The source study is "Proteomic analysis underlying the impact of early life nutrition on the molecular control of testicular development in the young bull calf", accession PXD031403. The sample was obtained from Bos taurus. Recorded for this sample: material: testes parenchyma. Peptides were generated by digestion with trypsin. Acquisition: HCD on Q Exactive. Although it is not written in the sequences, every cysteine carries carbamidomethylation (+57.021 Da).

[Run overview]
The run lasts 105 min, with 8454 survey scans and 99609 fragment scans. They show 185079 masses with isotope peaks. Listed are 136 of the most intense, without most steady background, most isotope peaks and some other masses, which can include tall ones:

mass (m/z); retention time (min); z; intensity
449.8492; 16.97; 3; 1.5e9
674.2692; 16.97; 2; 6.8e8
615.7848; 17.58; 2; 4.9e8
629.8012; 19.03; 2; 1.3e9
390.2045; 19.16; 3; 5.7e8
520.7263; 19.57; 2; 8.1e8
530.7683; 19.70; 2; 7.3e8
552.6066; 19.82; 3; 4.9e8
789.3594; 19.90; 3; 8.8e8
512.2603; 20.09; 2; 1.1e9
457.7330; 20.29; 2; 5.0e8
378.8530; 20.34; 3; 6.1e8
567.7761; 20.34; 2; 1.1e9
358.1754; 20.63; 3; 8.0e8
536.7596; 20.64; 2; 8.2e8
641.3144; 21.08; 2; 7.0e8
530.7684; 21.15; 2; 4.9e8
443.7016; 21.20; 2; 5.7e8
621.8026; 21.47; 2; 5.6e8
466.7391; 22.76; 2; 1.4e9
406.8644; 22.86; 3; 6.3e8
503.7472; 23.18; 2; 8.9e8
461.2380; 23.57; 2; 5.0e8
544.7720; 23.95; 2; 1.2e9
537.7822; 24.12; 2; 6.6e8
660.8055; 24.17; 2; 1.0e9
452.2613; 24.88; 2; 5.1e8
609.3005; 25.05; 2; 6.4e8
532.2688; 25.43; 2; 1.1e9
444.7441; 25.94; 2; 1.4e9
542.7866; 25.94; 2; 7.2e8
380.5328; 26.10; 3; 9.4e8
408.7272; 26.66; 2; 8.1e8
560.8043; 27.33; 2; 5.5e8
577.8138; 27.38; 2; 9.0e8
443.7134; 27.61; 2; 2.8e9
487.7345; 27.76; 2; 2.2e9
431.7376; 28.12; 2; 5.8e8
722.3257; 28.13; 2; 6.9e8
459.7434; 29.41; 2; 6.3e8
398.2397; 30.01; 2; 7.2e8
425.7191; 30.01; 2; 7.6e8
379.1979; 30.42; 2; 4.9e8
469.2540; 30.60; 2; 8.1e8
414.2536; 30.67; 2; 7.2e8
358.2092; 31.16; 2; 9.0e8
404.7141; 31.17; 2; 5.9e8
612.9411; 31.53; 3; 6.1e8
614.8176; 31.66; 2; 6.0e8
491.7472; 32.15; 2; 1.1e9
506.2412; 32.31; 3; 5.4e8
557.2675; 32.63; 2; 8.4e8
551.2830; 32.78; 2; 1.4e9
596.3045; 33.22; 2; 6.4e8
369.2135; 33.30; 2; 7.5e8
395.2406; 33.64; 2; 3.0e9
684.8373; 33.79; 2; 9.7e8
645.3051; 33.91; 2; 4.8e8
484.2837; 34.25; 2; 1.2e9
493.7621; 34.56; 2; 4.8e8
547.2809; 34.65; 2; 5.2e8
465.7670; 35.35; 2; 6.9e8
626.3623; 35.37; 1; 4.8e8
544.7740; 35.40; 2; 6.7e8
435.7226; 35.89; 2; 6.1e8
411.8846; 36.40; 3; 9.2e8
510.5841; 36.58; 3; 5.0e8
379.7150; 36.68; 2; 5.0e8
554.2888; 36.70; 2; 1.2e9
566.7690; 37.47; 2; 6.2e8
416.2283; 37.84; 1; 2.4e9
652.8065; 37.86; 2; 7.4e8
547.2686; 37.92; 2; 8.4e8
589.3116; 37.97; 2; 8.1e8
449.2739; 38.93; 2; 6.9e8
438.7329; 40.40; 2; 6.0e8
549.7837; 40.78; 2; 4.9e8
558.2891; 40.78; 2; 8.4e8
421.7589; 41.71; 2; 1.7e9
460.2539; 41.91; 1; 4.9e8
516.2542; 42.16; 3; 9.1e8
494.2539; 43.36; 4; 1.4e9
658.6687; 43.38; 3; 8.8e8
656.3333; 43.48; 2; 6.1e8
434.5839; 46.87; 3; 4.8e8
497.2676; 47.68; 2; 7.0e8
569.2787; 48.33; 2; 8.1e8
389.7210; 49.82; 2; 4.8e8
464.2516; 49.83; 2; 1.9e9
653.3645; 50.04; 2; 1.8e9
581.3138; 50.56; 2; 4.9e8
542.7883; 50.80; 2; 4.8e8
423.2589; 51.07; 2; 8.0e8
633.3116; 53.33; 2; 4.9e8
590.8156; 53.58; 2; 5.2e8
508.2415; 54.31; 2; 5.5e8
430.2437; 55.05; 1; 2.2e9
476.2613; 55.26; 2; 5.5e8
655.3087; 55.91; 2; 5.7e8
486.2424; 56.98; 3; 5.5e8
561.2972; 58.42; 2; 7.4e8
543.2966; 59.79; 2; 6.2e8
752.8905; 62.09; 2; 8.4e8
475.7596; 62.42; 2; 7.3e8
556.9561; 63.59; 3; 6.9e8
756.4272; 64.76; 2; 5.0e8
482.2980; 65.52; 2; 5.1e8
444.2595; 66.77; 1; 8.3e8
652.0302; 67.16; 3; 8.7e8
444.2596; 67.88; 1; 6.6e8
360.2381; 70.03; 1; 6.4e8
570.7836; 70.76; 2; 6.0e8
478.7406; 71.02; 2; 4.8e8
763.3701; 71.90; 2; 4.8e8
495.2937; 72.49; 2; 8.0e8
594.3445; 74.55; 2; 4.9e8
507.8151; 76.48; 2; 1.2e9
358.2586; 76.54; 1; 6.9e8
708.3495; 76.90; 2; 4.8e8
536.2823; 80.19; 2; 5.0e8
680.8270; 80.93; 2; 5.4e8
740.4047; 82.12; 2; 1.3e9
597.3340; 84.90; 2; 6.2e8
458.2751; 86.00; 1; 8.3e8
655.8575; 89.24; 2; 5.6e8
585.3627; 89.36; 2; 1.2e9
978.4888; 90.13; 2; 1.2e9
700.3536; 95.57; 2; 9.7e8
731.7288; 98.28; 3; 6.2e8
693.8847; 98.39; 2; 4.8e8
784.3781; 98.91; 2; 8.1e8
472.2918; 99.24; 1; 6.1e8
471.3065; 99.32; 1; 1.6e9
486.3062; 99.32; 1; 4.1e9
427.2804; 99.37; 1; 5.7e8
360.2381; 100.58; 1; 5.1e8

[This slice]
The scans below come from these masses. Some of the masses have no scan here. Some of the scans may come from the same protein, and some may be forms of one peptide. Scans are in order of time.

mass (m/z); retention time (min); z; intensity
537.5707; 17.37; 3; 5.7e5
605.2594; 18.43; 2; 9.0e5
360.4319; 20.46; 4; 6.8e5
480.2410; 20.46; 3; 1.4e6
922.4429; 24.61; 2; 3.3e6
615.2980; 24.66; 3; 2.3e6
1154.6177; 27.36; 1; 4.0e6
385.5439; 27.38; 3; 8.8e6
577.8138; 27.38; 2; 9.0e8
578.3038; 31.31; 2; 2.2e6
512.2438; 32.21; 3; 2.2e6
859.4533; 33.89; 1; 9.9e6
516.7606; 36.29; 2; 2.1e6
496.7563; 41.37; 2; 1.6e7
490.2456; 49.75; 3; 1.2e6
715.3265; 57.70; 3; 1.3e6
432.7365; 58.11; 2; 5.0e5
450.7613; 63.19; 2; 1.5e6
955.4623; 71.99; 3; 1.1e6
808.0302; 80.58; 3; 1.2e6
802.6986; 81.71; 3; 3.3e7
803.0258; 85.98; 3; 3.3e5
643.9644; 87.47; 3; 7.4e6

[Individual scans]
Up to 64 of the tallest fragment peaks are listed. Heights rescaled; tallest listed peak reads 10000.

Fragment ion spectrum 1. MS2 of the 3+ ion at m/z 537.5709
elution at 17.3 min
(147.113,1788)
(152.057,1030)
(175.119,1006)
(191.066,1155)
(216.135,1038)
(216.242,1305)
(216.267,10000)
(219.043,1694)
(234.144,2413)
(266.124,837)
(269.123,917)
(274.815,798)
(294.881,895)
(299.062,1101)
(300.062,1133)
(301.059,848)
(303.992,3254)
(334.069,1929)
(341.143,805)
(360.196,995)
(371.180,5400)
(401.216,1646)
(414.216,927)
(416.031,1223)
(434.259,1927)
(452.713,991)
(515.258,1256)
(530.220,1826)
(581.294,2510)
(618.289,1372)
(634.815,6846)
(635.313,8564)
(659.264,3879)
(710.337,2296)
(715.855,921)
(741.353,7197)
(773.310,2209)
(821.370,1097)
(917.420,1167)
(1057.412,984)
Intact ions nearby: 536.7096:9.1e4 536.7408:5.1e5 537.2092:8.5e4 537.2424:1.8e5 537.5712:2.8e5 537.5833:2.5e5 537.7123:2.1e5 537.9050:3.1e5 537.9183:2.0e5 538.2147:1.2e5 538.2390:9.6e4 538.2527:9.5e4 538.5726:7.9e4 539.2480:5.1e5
Suggested sequence: ERDEENQEM[+15.9949]SLSK
Estimated confidence: firm, 99%
What each peak is: 147.11 (y1); 216.14 (y2-H2O); 234.14 (y2); 269.12 (b2-NH3); 434.26 (y4); 530.22 (b4); 581.29 (y5); 659.26 (b5); 710.34 (y6); 773.31 (b6); 821.37 (y7-NH3)

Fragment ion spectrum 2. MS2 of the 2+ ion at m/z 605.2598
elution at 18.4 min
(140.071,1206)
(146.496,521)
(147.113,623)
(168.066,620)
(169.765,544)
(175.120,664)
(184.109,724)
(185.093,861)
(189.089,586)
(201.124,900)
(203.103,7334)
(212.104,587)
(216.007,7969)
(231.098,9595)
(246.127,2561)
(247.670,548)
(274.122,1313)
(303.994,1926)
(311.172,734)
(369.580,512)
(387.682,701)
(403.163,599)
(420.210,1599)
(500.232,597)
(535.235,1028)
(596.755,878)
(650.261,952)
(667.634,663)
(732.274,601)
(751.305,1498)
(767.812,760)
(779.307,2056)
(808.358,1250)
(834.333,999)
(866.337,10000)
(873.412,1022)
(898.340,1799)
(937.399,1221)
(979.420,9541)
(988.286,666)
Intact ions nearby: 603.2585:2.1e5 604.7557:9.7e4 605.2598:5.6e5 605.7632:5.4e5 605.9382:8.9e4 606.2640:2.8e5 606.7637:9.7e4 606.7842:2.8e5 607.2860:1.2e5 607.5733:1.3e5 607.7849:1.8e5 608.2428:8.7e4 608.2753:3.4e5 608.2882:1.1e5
Suggested sequence: TEISEDDTGDK
Estimated confidence: firm, 99%
What each peak is: 147.11 (y1); 201.12 (int. IS); 203.10 (a2); 231.10 (b2); 420.21 (y4); 535.24 (y5); 650.26 (y6); 779.31 (y7); 866.34 (y8); 979.42 (y9)

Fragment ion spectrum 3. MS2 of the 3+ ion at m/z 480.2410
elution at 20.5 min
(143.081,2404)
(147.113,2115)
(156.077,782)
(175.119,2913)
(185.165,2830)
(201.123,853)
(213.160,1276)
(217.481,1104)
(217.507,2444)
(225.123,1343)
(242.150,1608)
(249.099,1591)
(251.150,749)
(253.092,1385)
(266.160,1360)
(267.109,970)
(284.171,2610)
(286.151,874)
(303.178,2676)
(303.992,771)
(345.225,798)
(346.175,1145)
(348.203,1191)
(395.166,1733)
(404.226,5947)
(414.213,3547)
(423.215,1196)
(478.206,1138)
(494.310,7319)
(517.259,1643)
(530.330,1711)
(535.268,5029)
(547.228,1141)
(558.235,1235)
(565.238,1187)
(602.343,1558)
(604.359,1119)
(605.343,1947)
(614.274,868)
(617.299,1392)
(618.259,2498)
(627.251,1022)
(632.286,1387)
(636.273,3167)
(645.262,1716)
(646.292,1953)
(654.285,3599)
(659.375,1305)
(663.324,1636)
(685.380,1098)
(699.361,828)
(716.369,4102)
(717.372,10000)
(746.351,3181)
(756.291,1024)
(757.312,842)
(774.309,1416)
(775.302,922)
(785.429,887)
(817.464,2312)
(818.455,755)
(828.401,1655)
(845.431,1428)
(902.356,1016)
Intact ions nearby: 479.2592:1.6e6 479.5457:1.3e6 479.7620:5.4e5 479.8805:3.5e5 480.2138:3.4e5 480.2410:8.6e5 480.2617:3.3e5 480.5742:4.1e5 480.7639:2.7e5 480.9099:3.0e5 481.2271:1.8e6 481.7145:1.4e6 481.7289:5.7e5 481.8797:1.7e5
Suggested sequence: EHQTSAYQPLHK
Estimated confidence: firm, 99%
What each peak is: 147.11 (y1); 249.10 (b2-H2O); 266.16 (y2-H2O); 267.11 (b2); 284.17 (y2); 303.18 (y5-NH3^2); 348.20 (int. PLH); 395.17 (b3); 478.21 (b4-H2O); 494.31 (y4); 565.24 (b5-H2O); 605.34 (y5-NH3); 636.27 (b6-H2O); 654.29 (b6); 785.43 (y6)
Looks chimeric with: AADHYSEQMTQR, 3+, precursor 479.55. Ions: 143.08 (b2); 175.12 (y1); 404.23 (y3); 535.27 (y4); 558.24 (b5); 645.26 (b6); 663.32 (y5); 774.31 (b7)

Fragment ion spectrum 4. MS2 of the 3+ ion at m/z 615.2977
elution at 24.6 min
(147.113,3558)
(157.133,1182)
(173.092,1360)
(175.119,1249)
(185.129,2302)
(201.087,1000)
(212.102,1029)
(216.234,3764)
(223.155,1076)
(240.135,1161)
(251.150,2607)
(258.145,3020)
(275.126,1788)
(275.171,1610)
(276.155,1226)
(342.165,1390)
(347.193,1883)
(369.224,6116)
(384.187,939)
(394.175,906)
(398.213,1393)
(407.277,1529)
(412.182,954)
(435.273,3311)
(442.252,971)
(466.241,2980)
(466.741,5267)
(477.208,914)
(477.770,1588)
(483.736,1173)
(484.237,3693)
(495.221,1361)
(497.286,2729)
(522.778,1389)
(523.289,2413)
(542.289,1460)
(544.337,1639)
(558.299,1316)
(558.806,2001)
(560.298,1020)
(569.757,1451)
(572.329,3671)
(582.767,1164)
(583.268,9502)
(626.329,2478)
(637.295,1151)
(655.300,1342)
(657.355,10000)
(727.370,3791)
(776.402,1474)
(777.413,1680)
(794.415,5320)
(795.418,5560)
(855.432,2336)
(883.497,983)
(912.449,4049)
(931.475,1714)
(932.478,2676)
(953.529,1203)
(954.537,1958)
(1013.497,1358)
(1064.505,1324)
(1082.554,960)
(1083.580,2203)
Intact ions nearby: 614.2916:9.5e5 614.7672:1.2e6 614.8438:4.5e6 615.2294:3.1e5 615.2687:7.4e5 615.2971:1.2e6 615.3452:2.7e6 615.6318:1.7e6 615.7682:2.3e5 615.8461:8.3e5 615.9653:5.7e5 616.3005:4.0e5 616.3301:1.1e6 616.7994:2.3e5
Suggested sequence: EAAGTTAAASTGGATEQPPR
Estimated confidence: good, 90%
What each peak is: 173.09 (a2); 175.12 (y1); 201.09 (b2); 369.22 (y3); 412.18 (b5-H2O); 497.29 (y4); 626.33 (y5); 655.30 (b8-H2O); 727.37 (y6); 855.43 (y8); 912.45 (y9); 1013.50 (y10)

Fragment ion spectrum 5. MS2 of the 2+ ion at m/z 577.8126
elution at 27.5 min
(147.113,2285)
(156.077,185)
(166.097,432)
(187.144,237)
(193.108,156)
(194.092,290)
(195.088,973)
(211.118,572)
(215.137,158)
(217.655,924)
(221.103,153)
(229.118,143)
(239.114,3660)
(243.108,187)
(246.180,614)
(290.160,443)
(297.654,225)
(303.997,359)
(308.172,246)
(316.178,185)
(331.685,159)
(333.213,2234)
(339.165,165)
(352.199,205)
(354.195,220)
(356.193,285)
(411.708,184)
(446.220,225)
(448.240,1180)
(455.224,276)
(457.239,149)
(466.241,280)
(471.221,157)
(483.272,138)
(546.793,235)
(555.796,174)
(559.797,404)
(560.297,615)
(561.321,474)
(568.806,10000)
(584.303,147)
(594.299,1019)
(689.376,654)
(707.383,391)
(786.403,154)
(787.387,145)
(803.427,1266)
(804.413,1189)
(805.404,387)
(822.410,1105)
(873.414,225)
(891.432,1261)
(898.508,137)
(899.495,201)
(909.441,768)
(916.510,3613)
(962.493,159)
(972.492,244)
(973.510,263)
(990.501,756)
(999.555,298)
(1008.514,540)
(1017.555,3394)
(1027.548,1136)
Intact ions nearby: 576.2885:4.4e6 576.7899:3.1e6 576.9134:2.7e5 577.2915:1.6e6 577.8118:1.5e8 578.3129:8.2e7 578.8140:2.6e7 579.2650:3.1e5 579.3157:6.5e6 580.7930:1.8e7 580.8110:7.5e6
Suggested sequence: HTLNQIDSVK
Estimated confidence: firm, 99%
What each peak is: 147.11 (y1); 187.14 (int. TL-CO); 211.12 (a2); 215.14 (int. TL); 221.10 (b2-H2O); 229.12 (int. ID); 239.11 (b2); 243.11 (int. NQ); 246.18 (y2); 297.65 (b5^2); 333.21 (y3); 352.20 (b3); 354.20 (b6^2); 356.19 (int. LNQ); 411.71 (b7^2); 446.22 (b8-H2O^2); 448.24 (y4); 455.22 (b8^2); 457.24 (int. TLNQ); 466.24 (b4); 471.22 (int. NQID); 561.32 (y5); 568.81 (precursor-H2O^2); 594.30 (b5); 689.38 (y6); 707.38 (b6); 786.40 (y7-NH3); 803.43 (y7); 822.41 (b7); 891.43 (b8-H2O); 898.51 (y8-H2O); 909.44 (b8); 916.51 (y8); 990.50 (b9-H2O); 999.56 (y9-H2O); 1008.51 (b9); 1017.56 (y9)

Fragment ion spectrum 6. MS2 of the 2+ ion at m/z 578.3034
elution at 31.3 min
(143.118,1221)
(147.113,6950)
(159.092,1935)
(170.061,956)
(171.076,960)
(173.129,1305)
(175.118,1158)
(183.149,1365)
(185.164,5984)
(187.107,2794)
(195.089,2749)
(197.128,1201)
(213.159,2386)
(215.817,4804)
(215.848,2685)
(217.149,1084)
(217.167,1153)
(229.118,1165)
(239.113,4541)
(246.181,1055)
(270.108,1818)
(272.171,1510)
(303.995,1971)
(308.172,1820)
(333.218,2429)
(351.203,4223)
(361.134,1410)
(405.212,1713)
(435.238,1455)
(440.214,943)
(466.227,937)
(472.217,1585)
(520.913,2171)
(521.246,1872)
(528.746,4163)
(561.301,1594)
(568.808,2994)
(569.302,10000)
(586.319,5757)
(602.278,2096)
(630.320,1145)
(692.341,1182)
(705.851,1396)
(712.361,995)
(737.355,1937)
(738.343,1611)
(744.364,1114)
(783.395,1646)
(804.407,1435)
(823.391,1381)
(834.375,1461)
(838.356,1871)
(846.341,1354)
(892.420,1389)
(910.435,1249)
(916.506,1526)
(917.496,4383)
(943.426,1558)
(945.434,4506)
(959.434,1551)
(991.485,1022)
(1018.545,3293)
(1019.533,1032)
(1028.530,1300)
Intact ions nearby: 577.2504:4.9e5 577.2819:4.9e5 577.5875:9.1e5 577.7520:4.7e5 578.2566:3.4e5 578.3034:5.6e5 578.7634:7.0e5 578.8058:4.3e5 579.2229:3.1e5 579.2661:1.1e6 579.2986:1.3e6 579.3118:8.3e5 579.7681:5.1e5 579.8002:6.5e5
Relative to scan 5, this peptide measures about 0.98 Da heavier. The peaks in common include scan 5's b2, y1, y2 and y3. Moved by the same mass: that scan's b7 to 823.39, b8 to 910.44, y7 to 804.41, y8 to 917.50, y9 to 1018.55.
Suggested sequence: HTLN[+0.9840]QIDSVK
Estimated confidence: tentative, 60%
Lower-ranked matches: HTLNQ[+0.9840]IDSVK [speculative, 35%]
What each peak is (first sequence): 147.11 (y1); 239.11 (b2); 246.18 (y2); 333.22 (y3); 569.30 (precursor-H2O^2); 804.41 (y7); 823.39 (b7); 892.42 (b8-H2O); 910.44 (b8); 917.50 (y8); 991.49 (b9-H2O); 1018.55 (y9)

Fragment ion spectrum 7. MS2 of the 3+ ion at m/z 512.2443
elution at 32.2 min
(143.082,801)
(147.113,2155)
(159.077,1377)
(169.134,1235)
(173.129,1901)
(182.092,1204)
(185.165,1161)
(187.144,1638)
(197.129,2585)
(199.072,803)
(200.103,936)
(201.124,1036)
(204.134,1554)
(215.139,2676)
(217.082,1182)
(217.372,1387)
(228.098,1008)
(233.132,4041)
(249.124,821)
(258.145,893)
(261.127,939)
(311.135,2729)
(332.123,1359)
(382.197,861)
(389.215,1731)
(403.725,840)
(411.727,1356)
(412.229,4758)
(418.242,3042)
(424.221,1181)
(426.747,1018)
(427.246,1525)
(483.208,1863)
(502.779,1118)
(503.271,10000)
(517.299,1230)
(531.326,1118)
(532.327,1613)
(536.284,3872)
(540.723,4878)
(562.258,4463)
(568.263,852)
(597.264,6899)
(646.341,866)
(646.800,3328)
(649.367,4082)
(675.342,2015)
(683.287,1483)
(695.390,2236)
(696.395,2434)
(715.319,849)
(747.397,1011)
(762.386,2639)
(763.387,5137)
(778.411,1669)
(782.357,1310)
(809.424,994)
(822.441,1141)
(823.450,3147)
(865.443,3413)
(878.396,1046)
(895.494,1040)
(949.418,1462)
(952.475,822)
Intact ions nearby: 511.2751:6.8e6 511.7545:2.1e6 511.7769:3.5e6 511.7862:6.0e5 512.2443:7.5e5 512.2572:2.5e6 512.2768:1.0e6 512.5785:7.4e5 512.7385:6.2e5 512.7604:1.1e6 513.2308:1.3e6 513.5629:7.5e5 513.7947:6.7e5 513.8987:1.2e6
Suggested sequence: ELVLDNCRSN[+0.9840]EGK
Estimated confidence: fair, 65%
Lower-ranked matches: ELVLDN[+0.9840]CRSNEGK [speculative, 30%]
What each peak is (first sequence): 147.11 (y1); 204.13 (y2); 215.14 (a2); 483.21 (y8^2); 540.72 (y9^2); 597.26 (y10^2); 646.80 (y11^2)

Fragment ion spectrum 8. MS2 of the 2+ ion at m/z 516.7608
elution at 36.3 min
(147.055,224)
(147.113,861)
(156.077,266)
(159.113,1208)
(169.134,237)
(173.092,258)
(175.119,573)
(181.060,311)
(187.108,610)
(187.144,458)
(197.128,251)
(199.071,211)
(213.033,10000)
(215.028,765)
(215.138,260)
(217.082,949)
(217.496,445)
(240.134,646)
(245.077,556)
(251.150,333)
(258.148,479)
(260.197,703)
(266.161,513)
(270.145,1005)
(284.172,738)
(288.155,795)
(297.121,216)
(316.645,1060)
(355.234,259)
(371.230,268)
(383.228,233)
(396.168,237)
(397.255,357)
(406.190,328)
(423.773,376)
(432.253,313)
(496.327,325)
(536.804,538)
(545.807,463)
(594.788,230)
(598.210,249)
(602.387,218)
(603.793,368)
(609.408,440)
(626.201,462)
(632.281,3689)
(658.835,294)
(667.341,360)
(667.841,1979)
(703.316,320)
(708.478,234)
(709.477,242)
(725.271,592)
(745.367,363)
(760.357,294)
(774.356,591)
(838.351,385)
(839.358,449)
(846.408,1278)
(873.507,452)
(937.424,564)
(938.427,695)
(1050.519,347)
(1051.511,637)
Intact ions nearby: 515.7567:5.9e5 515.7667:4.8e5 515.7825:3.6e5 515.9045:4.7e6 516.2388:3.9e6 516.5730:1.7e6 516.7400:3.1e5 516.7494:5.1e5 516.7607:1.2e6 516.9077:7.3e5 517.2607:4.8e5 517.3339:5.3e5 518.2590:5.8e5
Suggested sequence: SVTLPEACR
Estimated confidence: firm, 99%
What each peak is: 159.11 (a2); 175.12 (y1); 187.11 (b2); 270.15 (b3-H2O); 288.16 (b3); 316.65 (y5^2); 383.23 (b4-H2O); 406.19 (y3); 632.28 (y5); 745.37 (y6); 846.41 (y7)

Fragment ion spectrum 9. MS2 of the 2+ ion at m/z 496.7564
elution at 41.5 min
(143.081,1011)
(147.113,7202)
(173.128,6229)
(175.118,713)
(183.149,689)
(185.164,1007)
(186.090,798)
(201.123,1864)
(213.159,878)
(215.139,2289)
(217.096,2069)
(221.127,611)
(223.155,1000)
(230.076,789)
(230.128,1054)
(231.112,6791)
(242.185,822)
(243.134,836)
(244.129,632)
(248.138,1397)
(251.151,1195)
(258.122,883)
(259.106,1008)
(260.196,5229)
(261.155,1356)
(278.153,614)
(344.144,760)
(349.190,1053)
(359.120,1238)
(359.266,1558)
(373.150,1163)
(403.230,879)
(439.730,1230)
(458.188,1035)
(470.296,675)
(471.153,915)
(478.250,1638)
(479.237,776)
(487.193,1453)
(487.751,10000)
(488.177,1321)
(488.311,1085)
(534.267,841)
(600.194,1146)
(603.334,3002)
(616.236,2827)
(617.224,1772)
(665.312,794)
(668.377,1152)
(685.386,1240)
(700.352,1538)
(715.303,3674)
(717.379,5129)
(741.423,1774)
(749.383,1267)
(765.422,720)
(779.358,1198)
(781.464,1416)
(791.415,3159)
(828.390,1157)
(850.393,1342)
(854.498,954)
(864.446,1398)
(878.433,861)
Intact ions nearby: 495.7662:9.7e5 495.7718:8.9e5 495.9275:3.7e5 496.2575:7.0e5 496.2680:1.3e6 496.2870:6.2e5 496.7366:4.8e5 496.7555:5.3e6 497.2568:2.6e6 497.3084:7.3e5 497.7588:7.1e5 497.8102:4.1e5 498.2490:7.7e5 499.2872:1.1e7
Suggested sequence: QFNDEVLK
Estimated confidence: firm, 99%
What each peak is: 147.11 (y1); 185.16 (int. VL-CO); 213.16 (int. VL); 230.08 (int. ND); 242.19 (y2-H2O); 248.14 (a2); 258.12 (b2-H2O); 259.11 (b2-NH3); 260.20 (y2); 344.14 (int. DEV); 359.12 (int. NDE); 359.27 (y3); 373.15 (b3-NH3); 458.19 (int. NDEV); 470.30 (y4-H2O); 487.19 (b4-H2O); 487.75 (precursor-H2O^2); 488.18 (b4-NH3); 488.31 (y4); 603.33 (y5); 616.24 (b5-H2O); 617.22 (b5-NH3); 700.35 (y6-NH3); 715.30 (b6-H2O); 717.38 (y6); 828.39 (b7-H2O); 864.45 (y7)
Looks chimeric with: AAANMDLMR, 2+, precursor 496.74. Ions: 143.08 (b2); 175.12 (y1); 534.27 (y4); 665.31 (y5); 779.36 (y6); 850.39 (y7)

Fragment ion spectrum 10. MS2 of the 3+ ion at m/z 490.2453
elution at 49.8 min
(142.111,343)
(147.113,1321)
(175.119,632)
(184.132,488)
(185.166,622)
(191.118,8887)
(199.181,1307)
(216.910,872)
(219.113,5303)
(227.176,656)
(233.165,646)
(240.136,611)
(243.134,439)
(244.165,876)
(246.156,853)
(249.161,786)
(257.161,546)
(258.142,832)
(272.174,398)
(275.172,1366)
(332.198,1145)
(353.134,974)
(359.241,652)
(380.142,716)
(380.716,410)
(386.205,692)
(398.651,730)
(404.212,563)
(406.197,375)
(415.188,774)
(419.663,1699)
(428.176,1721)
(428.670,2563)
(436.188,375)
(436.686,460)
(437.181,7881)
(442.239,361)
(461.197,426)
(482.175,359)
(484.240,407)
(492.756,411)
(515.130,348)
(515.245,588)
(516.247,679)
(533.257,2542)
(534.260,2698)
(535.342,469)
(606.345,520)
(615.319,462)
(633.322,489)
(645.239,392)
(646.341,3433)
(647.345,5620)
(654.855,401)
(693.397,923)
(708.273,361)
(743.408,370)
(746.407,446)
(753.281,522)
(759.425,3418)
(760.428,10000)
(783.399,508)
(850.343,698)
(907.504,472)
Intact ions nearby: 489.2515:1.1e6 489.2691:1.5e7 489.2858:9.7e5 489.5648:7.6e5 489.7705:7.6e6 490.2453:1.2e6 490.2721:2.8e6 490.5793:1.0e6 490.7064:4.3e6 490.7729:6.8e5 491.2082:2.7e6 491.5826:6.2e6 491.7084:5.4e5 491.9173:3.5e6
Suggested sequence: CPNLTHLNLSGN[+0.9840]K
Estimated confidence: tentative, 60%
Lower-ranked matches: CPNLTHLN[+0.9840]LSGNK [speculative, 5%]
What each peak is (first sequence): 147.11 (y1); 406.20 (y4); 442.24 (y8^2); 484.24 (precursor-H2O^3); 492.76 (y9^2); 615.32 (y6-H2O); 633.32 (y6); 646.34 (y12-NH3^2); 654.86 (y12^2); 746.41 (y7)

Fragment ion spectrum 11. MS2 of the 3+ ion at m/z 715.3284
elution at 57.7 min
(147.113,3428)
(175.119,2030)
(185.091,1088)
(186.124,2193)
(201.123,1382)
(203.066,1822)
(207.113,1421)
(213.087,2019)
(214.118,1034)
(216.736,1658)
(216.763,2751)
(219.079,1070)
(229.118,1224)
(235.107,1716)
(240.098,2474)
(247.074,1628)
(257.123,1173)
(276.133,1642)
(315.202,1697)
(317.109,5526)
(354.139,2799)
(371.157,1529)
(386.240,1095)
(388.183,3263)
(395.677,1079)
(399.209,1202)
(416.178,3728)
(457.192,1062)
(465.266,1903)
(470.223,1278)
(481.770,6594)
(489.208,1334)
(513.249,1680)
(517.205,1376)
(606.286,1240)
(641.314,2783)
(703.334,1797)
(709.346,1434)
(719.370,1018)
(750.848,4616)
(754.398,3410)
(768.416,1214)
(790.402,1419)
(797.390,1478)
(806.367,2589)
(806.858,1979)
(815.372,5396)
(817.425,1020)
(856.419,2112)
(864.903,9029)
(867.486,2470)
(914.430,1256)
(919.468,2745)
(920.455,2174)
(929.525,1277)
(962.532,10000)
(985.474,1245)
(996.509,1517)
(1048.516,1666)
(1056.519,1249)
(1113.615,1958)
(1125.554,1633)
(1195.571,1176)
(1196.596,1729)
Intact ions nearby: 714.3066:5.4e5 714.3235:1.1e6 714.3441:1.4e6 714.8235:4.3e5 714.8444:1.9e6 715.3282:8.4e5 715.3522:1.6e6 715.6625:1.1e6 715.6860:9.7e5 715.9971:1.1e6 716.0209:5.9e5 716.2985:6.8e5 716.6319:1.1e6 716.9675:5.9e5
Suggested sequence: SDNVVEGSCAEELLQNSHR
Estimated confidence: firm, 99%
What each peak is: 175.12 (y1); 203.07 (b2); 317.11 (b3); 388.18 (a4); 399.21 (y3); 416.18 (b4); 513.25 (y4); 641.31 (y5); 750.85 (y13^2); 754.40 (y6); 806.37 (y14-H2O^2); 806.86 (y14-NH3^2); 815.37 (y14^2); 864.90 (y15^2); 867.49 (y7); 914.43 (y16^2); 996.51 (y8); 1125.55 (y9); 1196.60 (y10)

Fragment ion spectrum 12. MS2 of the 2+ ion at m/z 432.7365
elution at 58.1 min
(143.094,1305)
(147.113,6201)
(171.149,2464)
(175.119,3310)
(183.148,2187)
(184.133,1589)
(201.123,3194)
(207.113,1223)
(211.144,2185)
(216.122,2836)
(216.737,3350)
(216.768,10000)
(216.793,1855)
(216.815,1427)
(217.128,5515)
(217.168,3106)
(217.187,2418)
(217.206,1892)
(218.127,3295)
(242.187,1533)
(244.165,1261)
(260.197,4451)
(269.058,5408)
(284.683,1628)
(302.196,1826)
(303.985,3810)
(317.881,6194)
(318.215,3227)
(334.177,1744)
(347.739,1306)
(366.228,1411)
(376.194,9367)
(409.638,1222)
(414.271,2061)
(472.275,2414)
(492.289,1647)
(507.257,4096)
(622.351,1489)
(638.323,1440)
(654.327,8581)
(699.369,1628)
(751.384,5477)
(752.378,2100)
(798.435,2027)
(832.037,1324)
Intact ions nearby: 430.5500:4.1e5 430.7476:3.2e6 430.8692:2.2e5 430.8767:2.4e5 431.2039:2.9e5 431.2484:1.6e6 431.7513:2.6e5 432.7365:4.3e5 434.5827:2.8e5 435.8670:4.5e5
Suggested sequence: LPFSCLK
Estimated confidence: firm, 98%
What each peak is: 147.11 (y1); 183.15 (a2); 211.14 (b2); 242.19 (y2-H2O); 260.20 (y2); 376.19 (y6^2); 507.26 (y4); 654.33 (y5); 751.38 (y6)

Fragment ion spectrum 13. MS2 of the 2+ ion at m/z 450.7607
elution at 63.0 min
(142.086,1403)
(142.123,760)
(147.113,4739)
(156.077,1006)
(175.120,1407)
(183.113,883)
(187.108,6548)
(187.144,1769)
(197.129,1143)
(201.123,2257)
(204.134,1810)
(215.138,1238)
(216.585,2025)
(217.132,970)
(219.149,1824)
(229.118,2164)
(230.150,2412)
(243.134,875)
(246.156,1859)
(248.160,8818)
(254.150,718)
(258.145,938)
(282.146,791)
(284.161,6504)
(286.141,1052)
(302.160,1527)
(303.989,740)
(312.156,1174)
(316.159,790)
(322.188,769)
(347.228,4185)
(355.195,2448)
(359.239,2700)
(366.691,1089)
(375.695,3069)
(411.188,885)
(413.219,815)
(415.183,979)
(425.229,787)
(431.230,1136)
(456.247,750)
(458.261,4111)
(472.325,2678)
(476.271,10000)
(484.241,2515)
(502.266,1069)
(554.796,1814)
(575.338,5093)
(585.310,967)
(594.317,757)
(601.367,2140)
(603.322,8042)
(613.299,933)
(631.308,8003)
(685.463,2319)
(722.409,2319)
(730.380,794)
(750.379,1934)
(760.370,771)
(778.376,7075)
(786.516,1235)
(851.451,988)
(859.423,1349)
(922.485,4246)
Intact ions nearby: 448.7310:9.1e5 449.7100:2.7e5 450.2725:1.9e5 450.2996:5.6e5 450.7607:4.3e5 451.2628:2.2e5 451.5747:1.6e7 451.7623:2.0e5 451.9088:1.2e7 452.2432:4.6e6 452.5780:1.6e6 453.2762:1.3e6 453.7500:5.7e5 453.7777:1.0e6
Suggested sequence: EGLELLAR
Estimated confidence: good, 90%
What each peak is: 175.12 (y1); 246.16 (y2); 282.15 (b3-H2O); 359.24 (y3); 411.19 (b4-H2O); 472.33 (y4); 601.37 (y5)

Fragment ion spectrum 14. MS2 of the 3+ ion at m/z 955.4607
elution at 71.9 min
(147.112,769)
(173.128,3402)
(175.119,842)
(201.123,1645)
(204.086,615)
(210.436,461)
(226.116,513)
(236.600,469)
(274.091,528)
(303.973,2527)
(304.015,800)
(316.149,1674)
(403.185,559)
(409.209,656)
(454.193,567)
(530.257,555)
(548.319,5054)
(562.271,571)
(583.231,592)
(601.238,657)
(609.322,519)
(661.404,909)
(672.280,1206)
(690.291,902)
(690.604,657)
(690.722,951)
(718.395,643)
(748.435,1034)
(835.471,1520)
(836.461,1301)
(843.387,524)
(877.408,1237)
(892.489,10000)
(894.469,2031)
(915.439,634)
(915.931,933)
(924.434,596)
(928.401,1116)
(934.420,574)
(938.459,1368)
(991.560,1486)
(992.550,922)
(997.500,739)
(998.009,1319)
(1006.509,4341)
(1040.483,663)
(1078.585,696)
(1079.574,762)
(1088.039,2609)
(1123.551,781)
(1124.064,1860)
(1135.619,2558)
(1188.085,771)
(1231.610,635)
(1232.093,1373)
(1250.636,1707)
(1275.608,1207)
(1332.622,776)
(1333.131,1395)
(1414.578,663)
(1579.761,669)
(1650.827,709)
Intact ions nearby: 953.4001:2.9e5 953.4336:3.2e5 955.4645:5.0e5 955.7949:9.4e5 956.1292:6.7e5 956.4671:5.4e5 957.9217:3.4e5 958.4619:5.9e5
Suggested sequence: SLDSSEAYPQHAQSLDGSVGSSIPLYR
Estimated confidence: firm, 99%
What each peak is: 173.13 (a2); 175.12 (y1); 201.12 (b2); 226.12 (int. PQ); 316.15 (b3); 403.19 (b4); 548.32 (y4); 562.27 (int. PQHAQ); 601.24 (b6-H2O); 661.40 (y5); 672.28 (b7-H2O); 690.29 (b7); 748.44 (y6); 835.47 (y7); 892.49 (y8); 928.40 (b18-H2O^2); 991.56 (y9); 997.50 (y19-H2O^2); 998.01 (y19-NH3^2); 1006.51 (y19^2); 1078.59 (y10); 1088.04 (y20^2); 1123.55 (y21^2); 1135.62 (y11); 1188.09 (y22^2); 1231.61 (y23^2); 1250.64 (y12); 1332.62 (y25^2); 1333.13 (y25^2 13C)

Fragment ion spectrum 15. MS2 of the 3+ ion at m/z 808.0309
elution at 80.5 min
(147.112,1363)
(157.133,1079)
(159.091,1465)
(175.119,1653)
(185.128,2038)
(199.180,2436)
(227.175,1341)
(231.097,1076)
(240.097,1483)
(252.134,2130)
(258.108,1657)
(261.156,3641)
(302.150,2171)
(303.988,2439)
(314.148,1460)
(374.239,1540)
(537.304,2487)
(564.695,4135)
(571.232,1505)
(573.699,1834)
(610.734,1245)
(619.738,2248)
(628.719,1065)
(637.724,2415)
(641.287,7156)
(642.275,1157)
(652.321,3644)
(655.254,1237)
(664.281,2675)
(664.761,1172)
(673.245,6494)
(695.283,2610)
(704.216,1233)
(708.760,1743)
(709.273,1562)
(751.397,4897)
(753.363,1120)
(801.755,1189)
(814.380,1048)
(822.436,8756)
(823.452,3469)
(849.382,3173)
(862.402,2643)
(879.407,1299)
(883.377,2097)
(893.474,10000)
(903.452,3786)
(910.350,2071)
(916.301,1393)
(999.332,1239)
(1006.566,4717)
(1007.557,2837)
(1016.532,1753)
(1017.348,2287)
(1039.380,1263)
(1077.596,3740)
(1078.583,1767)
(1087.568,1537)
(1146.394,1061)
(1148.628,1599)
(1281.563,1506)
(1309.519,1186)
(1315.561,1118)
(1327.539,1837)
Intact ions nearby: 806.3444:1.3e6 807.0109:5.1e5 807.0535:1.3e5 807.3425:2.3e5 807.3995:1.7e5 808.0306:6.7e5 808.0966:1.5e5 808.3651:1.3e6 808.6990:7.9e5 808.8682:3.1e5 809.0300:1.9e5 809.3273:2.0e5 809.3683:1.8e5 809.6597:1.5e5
Suggested sequence: EP[+15.9949]ACDDPDTEQAALAAVDYINK
Estimated confidence: fair, 65%
Lower-ranked matches: EPACDDP[+15.9949]DTEQAALAAVDYINK [speculative, 5%]
What each peak is (first sequence): 147.11 (y1); 261.16 (y2); 374.24 (y3); 537.30 (y4); 642.28 (int. PDTEQA); 652.32 (y5); 704.22 (b6); 751.40 (y6); 822.44 (y7); 893.47 (y8); 916.30 (b8); 999.33 (b9-H2O); 1006.57 (y9); 1017.35 (b9); 1077.60 (y10); 1146.39 (b10); 1148.63 (y11)

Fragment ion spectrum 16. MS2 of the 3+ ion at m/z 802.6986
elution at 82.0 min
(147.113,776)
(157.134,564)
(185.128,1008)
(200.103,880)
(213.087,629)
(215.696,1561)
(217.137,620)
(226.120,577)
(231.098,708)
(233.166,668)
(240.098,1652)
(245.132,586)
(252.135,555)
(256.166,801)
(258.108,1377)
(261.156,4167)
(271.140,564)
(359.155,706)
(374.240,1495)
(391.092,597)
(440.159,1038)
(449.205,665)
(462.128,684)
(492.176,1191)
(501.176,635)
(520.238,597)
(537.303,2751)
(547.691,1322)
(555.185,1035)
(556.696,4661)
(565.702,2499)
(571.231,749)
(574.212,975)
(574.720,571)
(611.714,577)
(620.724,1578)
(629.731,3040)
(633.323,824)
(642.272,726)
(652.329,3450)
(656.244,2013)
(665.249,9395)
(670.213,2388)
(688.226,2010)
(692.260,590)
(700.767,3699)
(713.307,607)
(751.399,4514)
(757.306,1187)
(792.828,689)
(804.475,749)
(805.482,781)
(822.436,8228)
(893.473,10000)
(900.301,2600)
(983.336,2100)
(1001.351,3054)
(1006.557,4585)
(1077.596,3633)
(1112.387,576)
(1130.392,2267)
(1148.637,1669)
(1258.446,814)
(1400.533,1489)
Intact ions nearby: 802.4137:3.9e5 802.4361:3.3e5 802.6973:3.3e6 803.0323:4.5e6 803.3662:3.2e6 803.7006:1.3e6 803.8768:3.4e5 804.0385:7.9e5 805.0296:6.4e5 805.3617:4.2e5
Suggested sequence: EPACDDPDTEQAALAAVDYINK
Estimated confidence: tentative, 60%
Lower-ranked matches: PEACDDPDTEQAALAAVDYINK [tentative, 40%]
What each peak is (first sequence): 147.11 (y1); 157.13 (int. AL-CO); 185.13 (int. AL); 200.10 (int. QA); 213.09 (int. DP); 231.10 (int. TE); 240.10 (int. EQ-H2O); 256.17 (int. AAL); 258.11 (int. EQ); 261.16 (y2); 271.14 (int. QAA); 359.16 (int. TEQ); 374.24 (y3); 391.09 (int. CDD); 440.16 (b4-H2O); 449.21 (int. AVDY); 462.13 (int. ACDD); 537.30 (y4); 555.19 (b5-H2O); 642.27 (int. PDTEQA); 652.33 (y5); 670.21 (b6-H2O); 688.23 (b6); 751.40 (y6); 822.44 (y7); 893.47 (y8); 900.30 (b8); 983.34 (b9-H2O); 1001.35 (b9); 1006.56 (y9); 1077.60 (y10); 1112.39 (b10-H2O); 1130.39 (b10); 1148.64 (y11); 1258.45 (b11); 1400.53 (b13)

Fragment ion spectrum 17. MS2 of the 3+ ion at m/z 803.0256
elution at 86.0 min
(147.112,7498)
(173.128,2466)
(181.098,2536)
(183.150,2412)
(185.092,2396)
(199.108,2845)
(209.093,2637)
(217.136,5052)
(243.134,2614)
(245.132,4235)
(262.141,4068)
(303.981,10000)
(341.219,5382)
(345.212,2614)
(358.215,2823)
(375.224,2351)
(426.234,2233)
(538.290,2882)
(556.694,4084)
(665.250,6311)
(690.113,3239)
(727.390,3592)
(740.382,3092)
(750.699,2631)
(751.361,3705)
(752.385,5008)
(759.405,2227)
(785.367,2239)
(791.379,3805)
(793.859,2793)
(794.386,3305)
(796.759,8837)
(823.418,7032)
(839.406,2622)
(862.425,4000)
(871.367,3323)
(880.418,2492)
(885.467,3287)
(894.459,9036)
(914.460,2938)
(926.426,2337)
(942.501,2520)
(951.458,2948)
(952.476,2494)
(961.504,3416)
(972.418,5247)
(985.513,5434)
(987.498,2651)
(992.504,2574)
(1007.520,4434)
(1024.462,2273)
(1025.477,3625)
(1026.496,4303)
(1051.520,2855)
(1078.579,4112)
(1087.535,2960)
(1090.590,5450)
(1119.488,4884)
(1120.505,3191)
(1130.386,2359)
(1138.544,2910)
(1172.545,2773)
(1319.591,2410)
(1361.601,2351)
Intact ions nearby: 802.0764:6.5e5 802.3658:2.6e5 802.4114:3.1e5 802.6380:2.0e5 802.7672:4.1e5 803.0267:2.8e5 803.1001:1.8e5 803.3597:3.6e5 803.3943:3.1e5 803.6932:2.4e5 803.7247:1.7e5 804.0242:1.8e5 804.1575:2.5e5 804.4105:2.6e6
Suggested sequence: EPACDDPDTEQAALAAVDYIN[+0.9840]K
Estimated confidence: good, 90%
What each peak is: 147.11 (y1); 199.11 (a2); 209.09 (b2-H2O); 262.14 (y2); 375.22 (y3); 538.29 (y4); 752.39 (y6); 823.42 (y7); 894.46 (y8); 1078.58 (y10); 1130.39 (b10)

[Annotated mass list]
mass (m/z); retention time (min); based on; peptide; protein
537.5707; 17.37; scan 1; ERDEENQEM[+15.9949]SLSK; NBN
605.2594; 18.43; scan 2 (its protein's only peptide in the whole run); TEISEDDTGDK; REEP2 (rests on one peptide)
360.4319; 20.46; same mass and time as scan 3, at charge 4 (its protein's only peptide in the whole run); EHQTSAYQPLHK; ZFYVE19 (rests on one peptide)
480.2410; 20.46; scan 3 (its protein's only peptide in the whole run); EHQTSAYQPLHK; ZFYVE19 (rests on one peptide)
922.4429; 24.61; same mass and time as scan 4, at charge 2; EAAGTTAAASTGGATEQPPR; SART1
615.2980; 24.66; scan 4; EAAGTTAAASTGGATEQPPR; SART1
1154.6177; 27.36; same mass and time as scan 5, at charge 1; HTLNQIDSVK; AHSG
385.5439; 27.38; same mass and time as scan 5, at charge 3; HTLNQIDSVK; AHSG
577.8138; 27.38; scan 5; HTLNQIDSVK; AHSG
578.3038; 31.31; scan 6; HTLN[+0.9840]QIDSVK (site uncertain); AHSG
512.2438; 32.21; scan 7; ELVLDNCRSN[+0.9840]EGK (site uncertain); ANP32A
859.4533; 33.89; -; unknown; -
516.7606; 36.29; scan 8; SVTLPEACR; ApoN
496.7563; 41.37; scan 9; QFNDEVLK; GLIPR2
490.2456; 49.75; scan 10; CPNLTHLNLSGN[+0.9840]K (uncertain); ANP32A, if the peptide is right
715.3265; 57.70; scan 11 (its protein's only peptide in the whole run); SDNVVEGSCAEELLQNSHR; GATC (rests on one peptide)
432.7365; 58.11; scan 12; LPFSCLK; RAB3GAP2
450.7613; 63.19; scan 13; EGLELLAR; RAB3GAP2
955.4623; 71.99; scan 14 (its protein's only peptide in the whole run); SLDSSEAYPQHAQSLDGSVGSSIPLYR; SoHo domain-containing protein (A0ABI0NST6) (rests on one peptide)
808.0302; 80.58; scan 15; EP[+15.9949]ACDDPDTEQAALAAVDYINK (uncertain); AHSG, if the peptide is right
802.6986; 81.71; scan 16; EPACDDPDTEQAALAAVDYINK (uncertain); AHSG, if the peptide is right
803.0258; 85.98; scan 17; EPACDDPDTEQAALAAVDYIN[+0.9840]K; AHSG
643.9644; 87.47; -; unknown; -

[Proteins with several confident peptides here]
- Scans 5, 6 and 17: 2 peptides of Alpha-2-HS-glycoprotein (AHSG, P12763). These scans cover residues 29-50 and 58-67 of its 359 residues. Scans 15 and 16 may belong here too.
- Scans 12 and 13: 2 peptides of RAB3 GTPase activating non-catalytic protein subunit 2 (RAB3GAP2, A0AAA9T768). These scans cover residues 607-613 and 1326-1333 of its 1396 residues.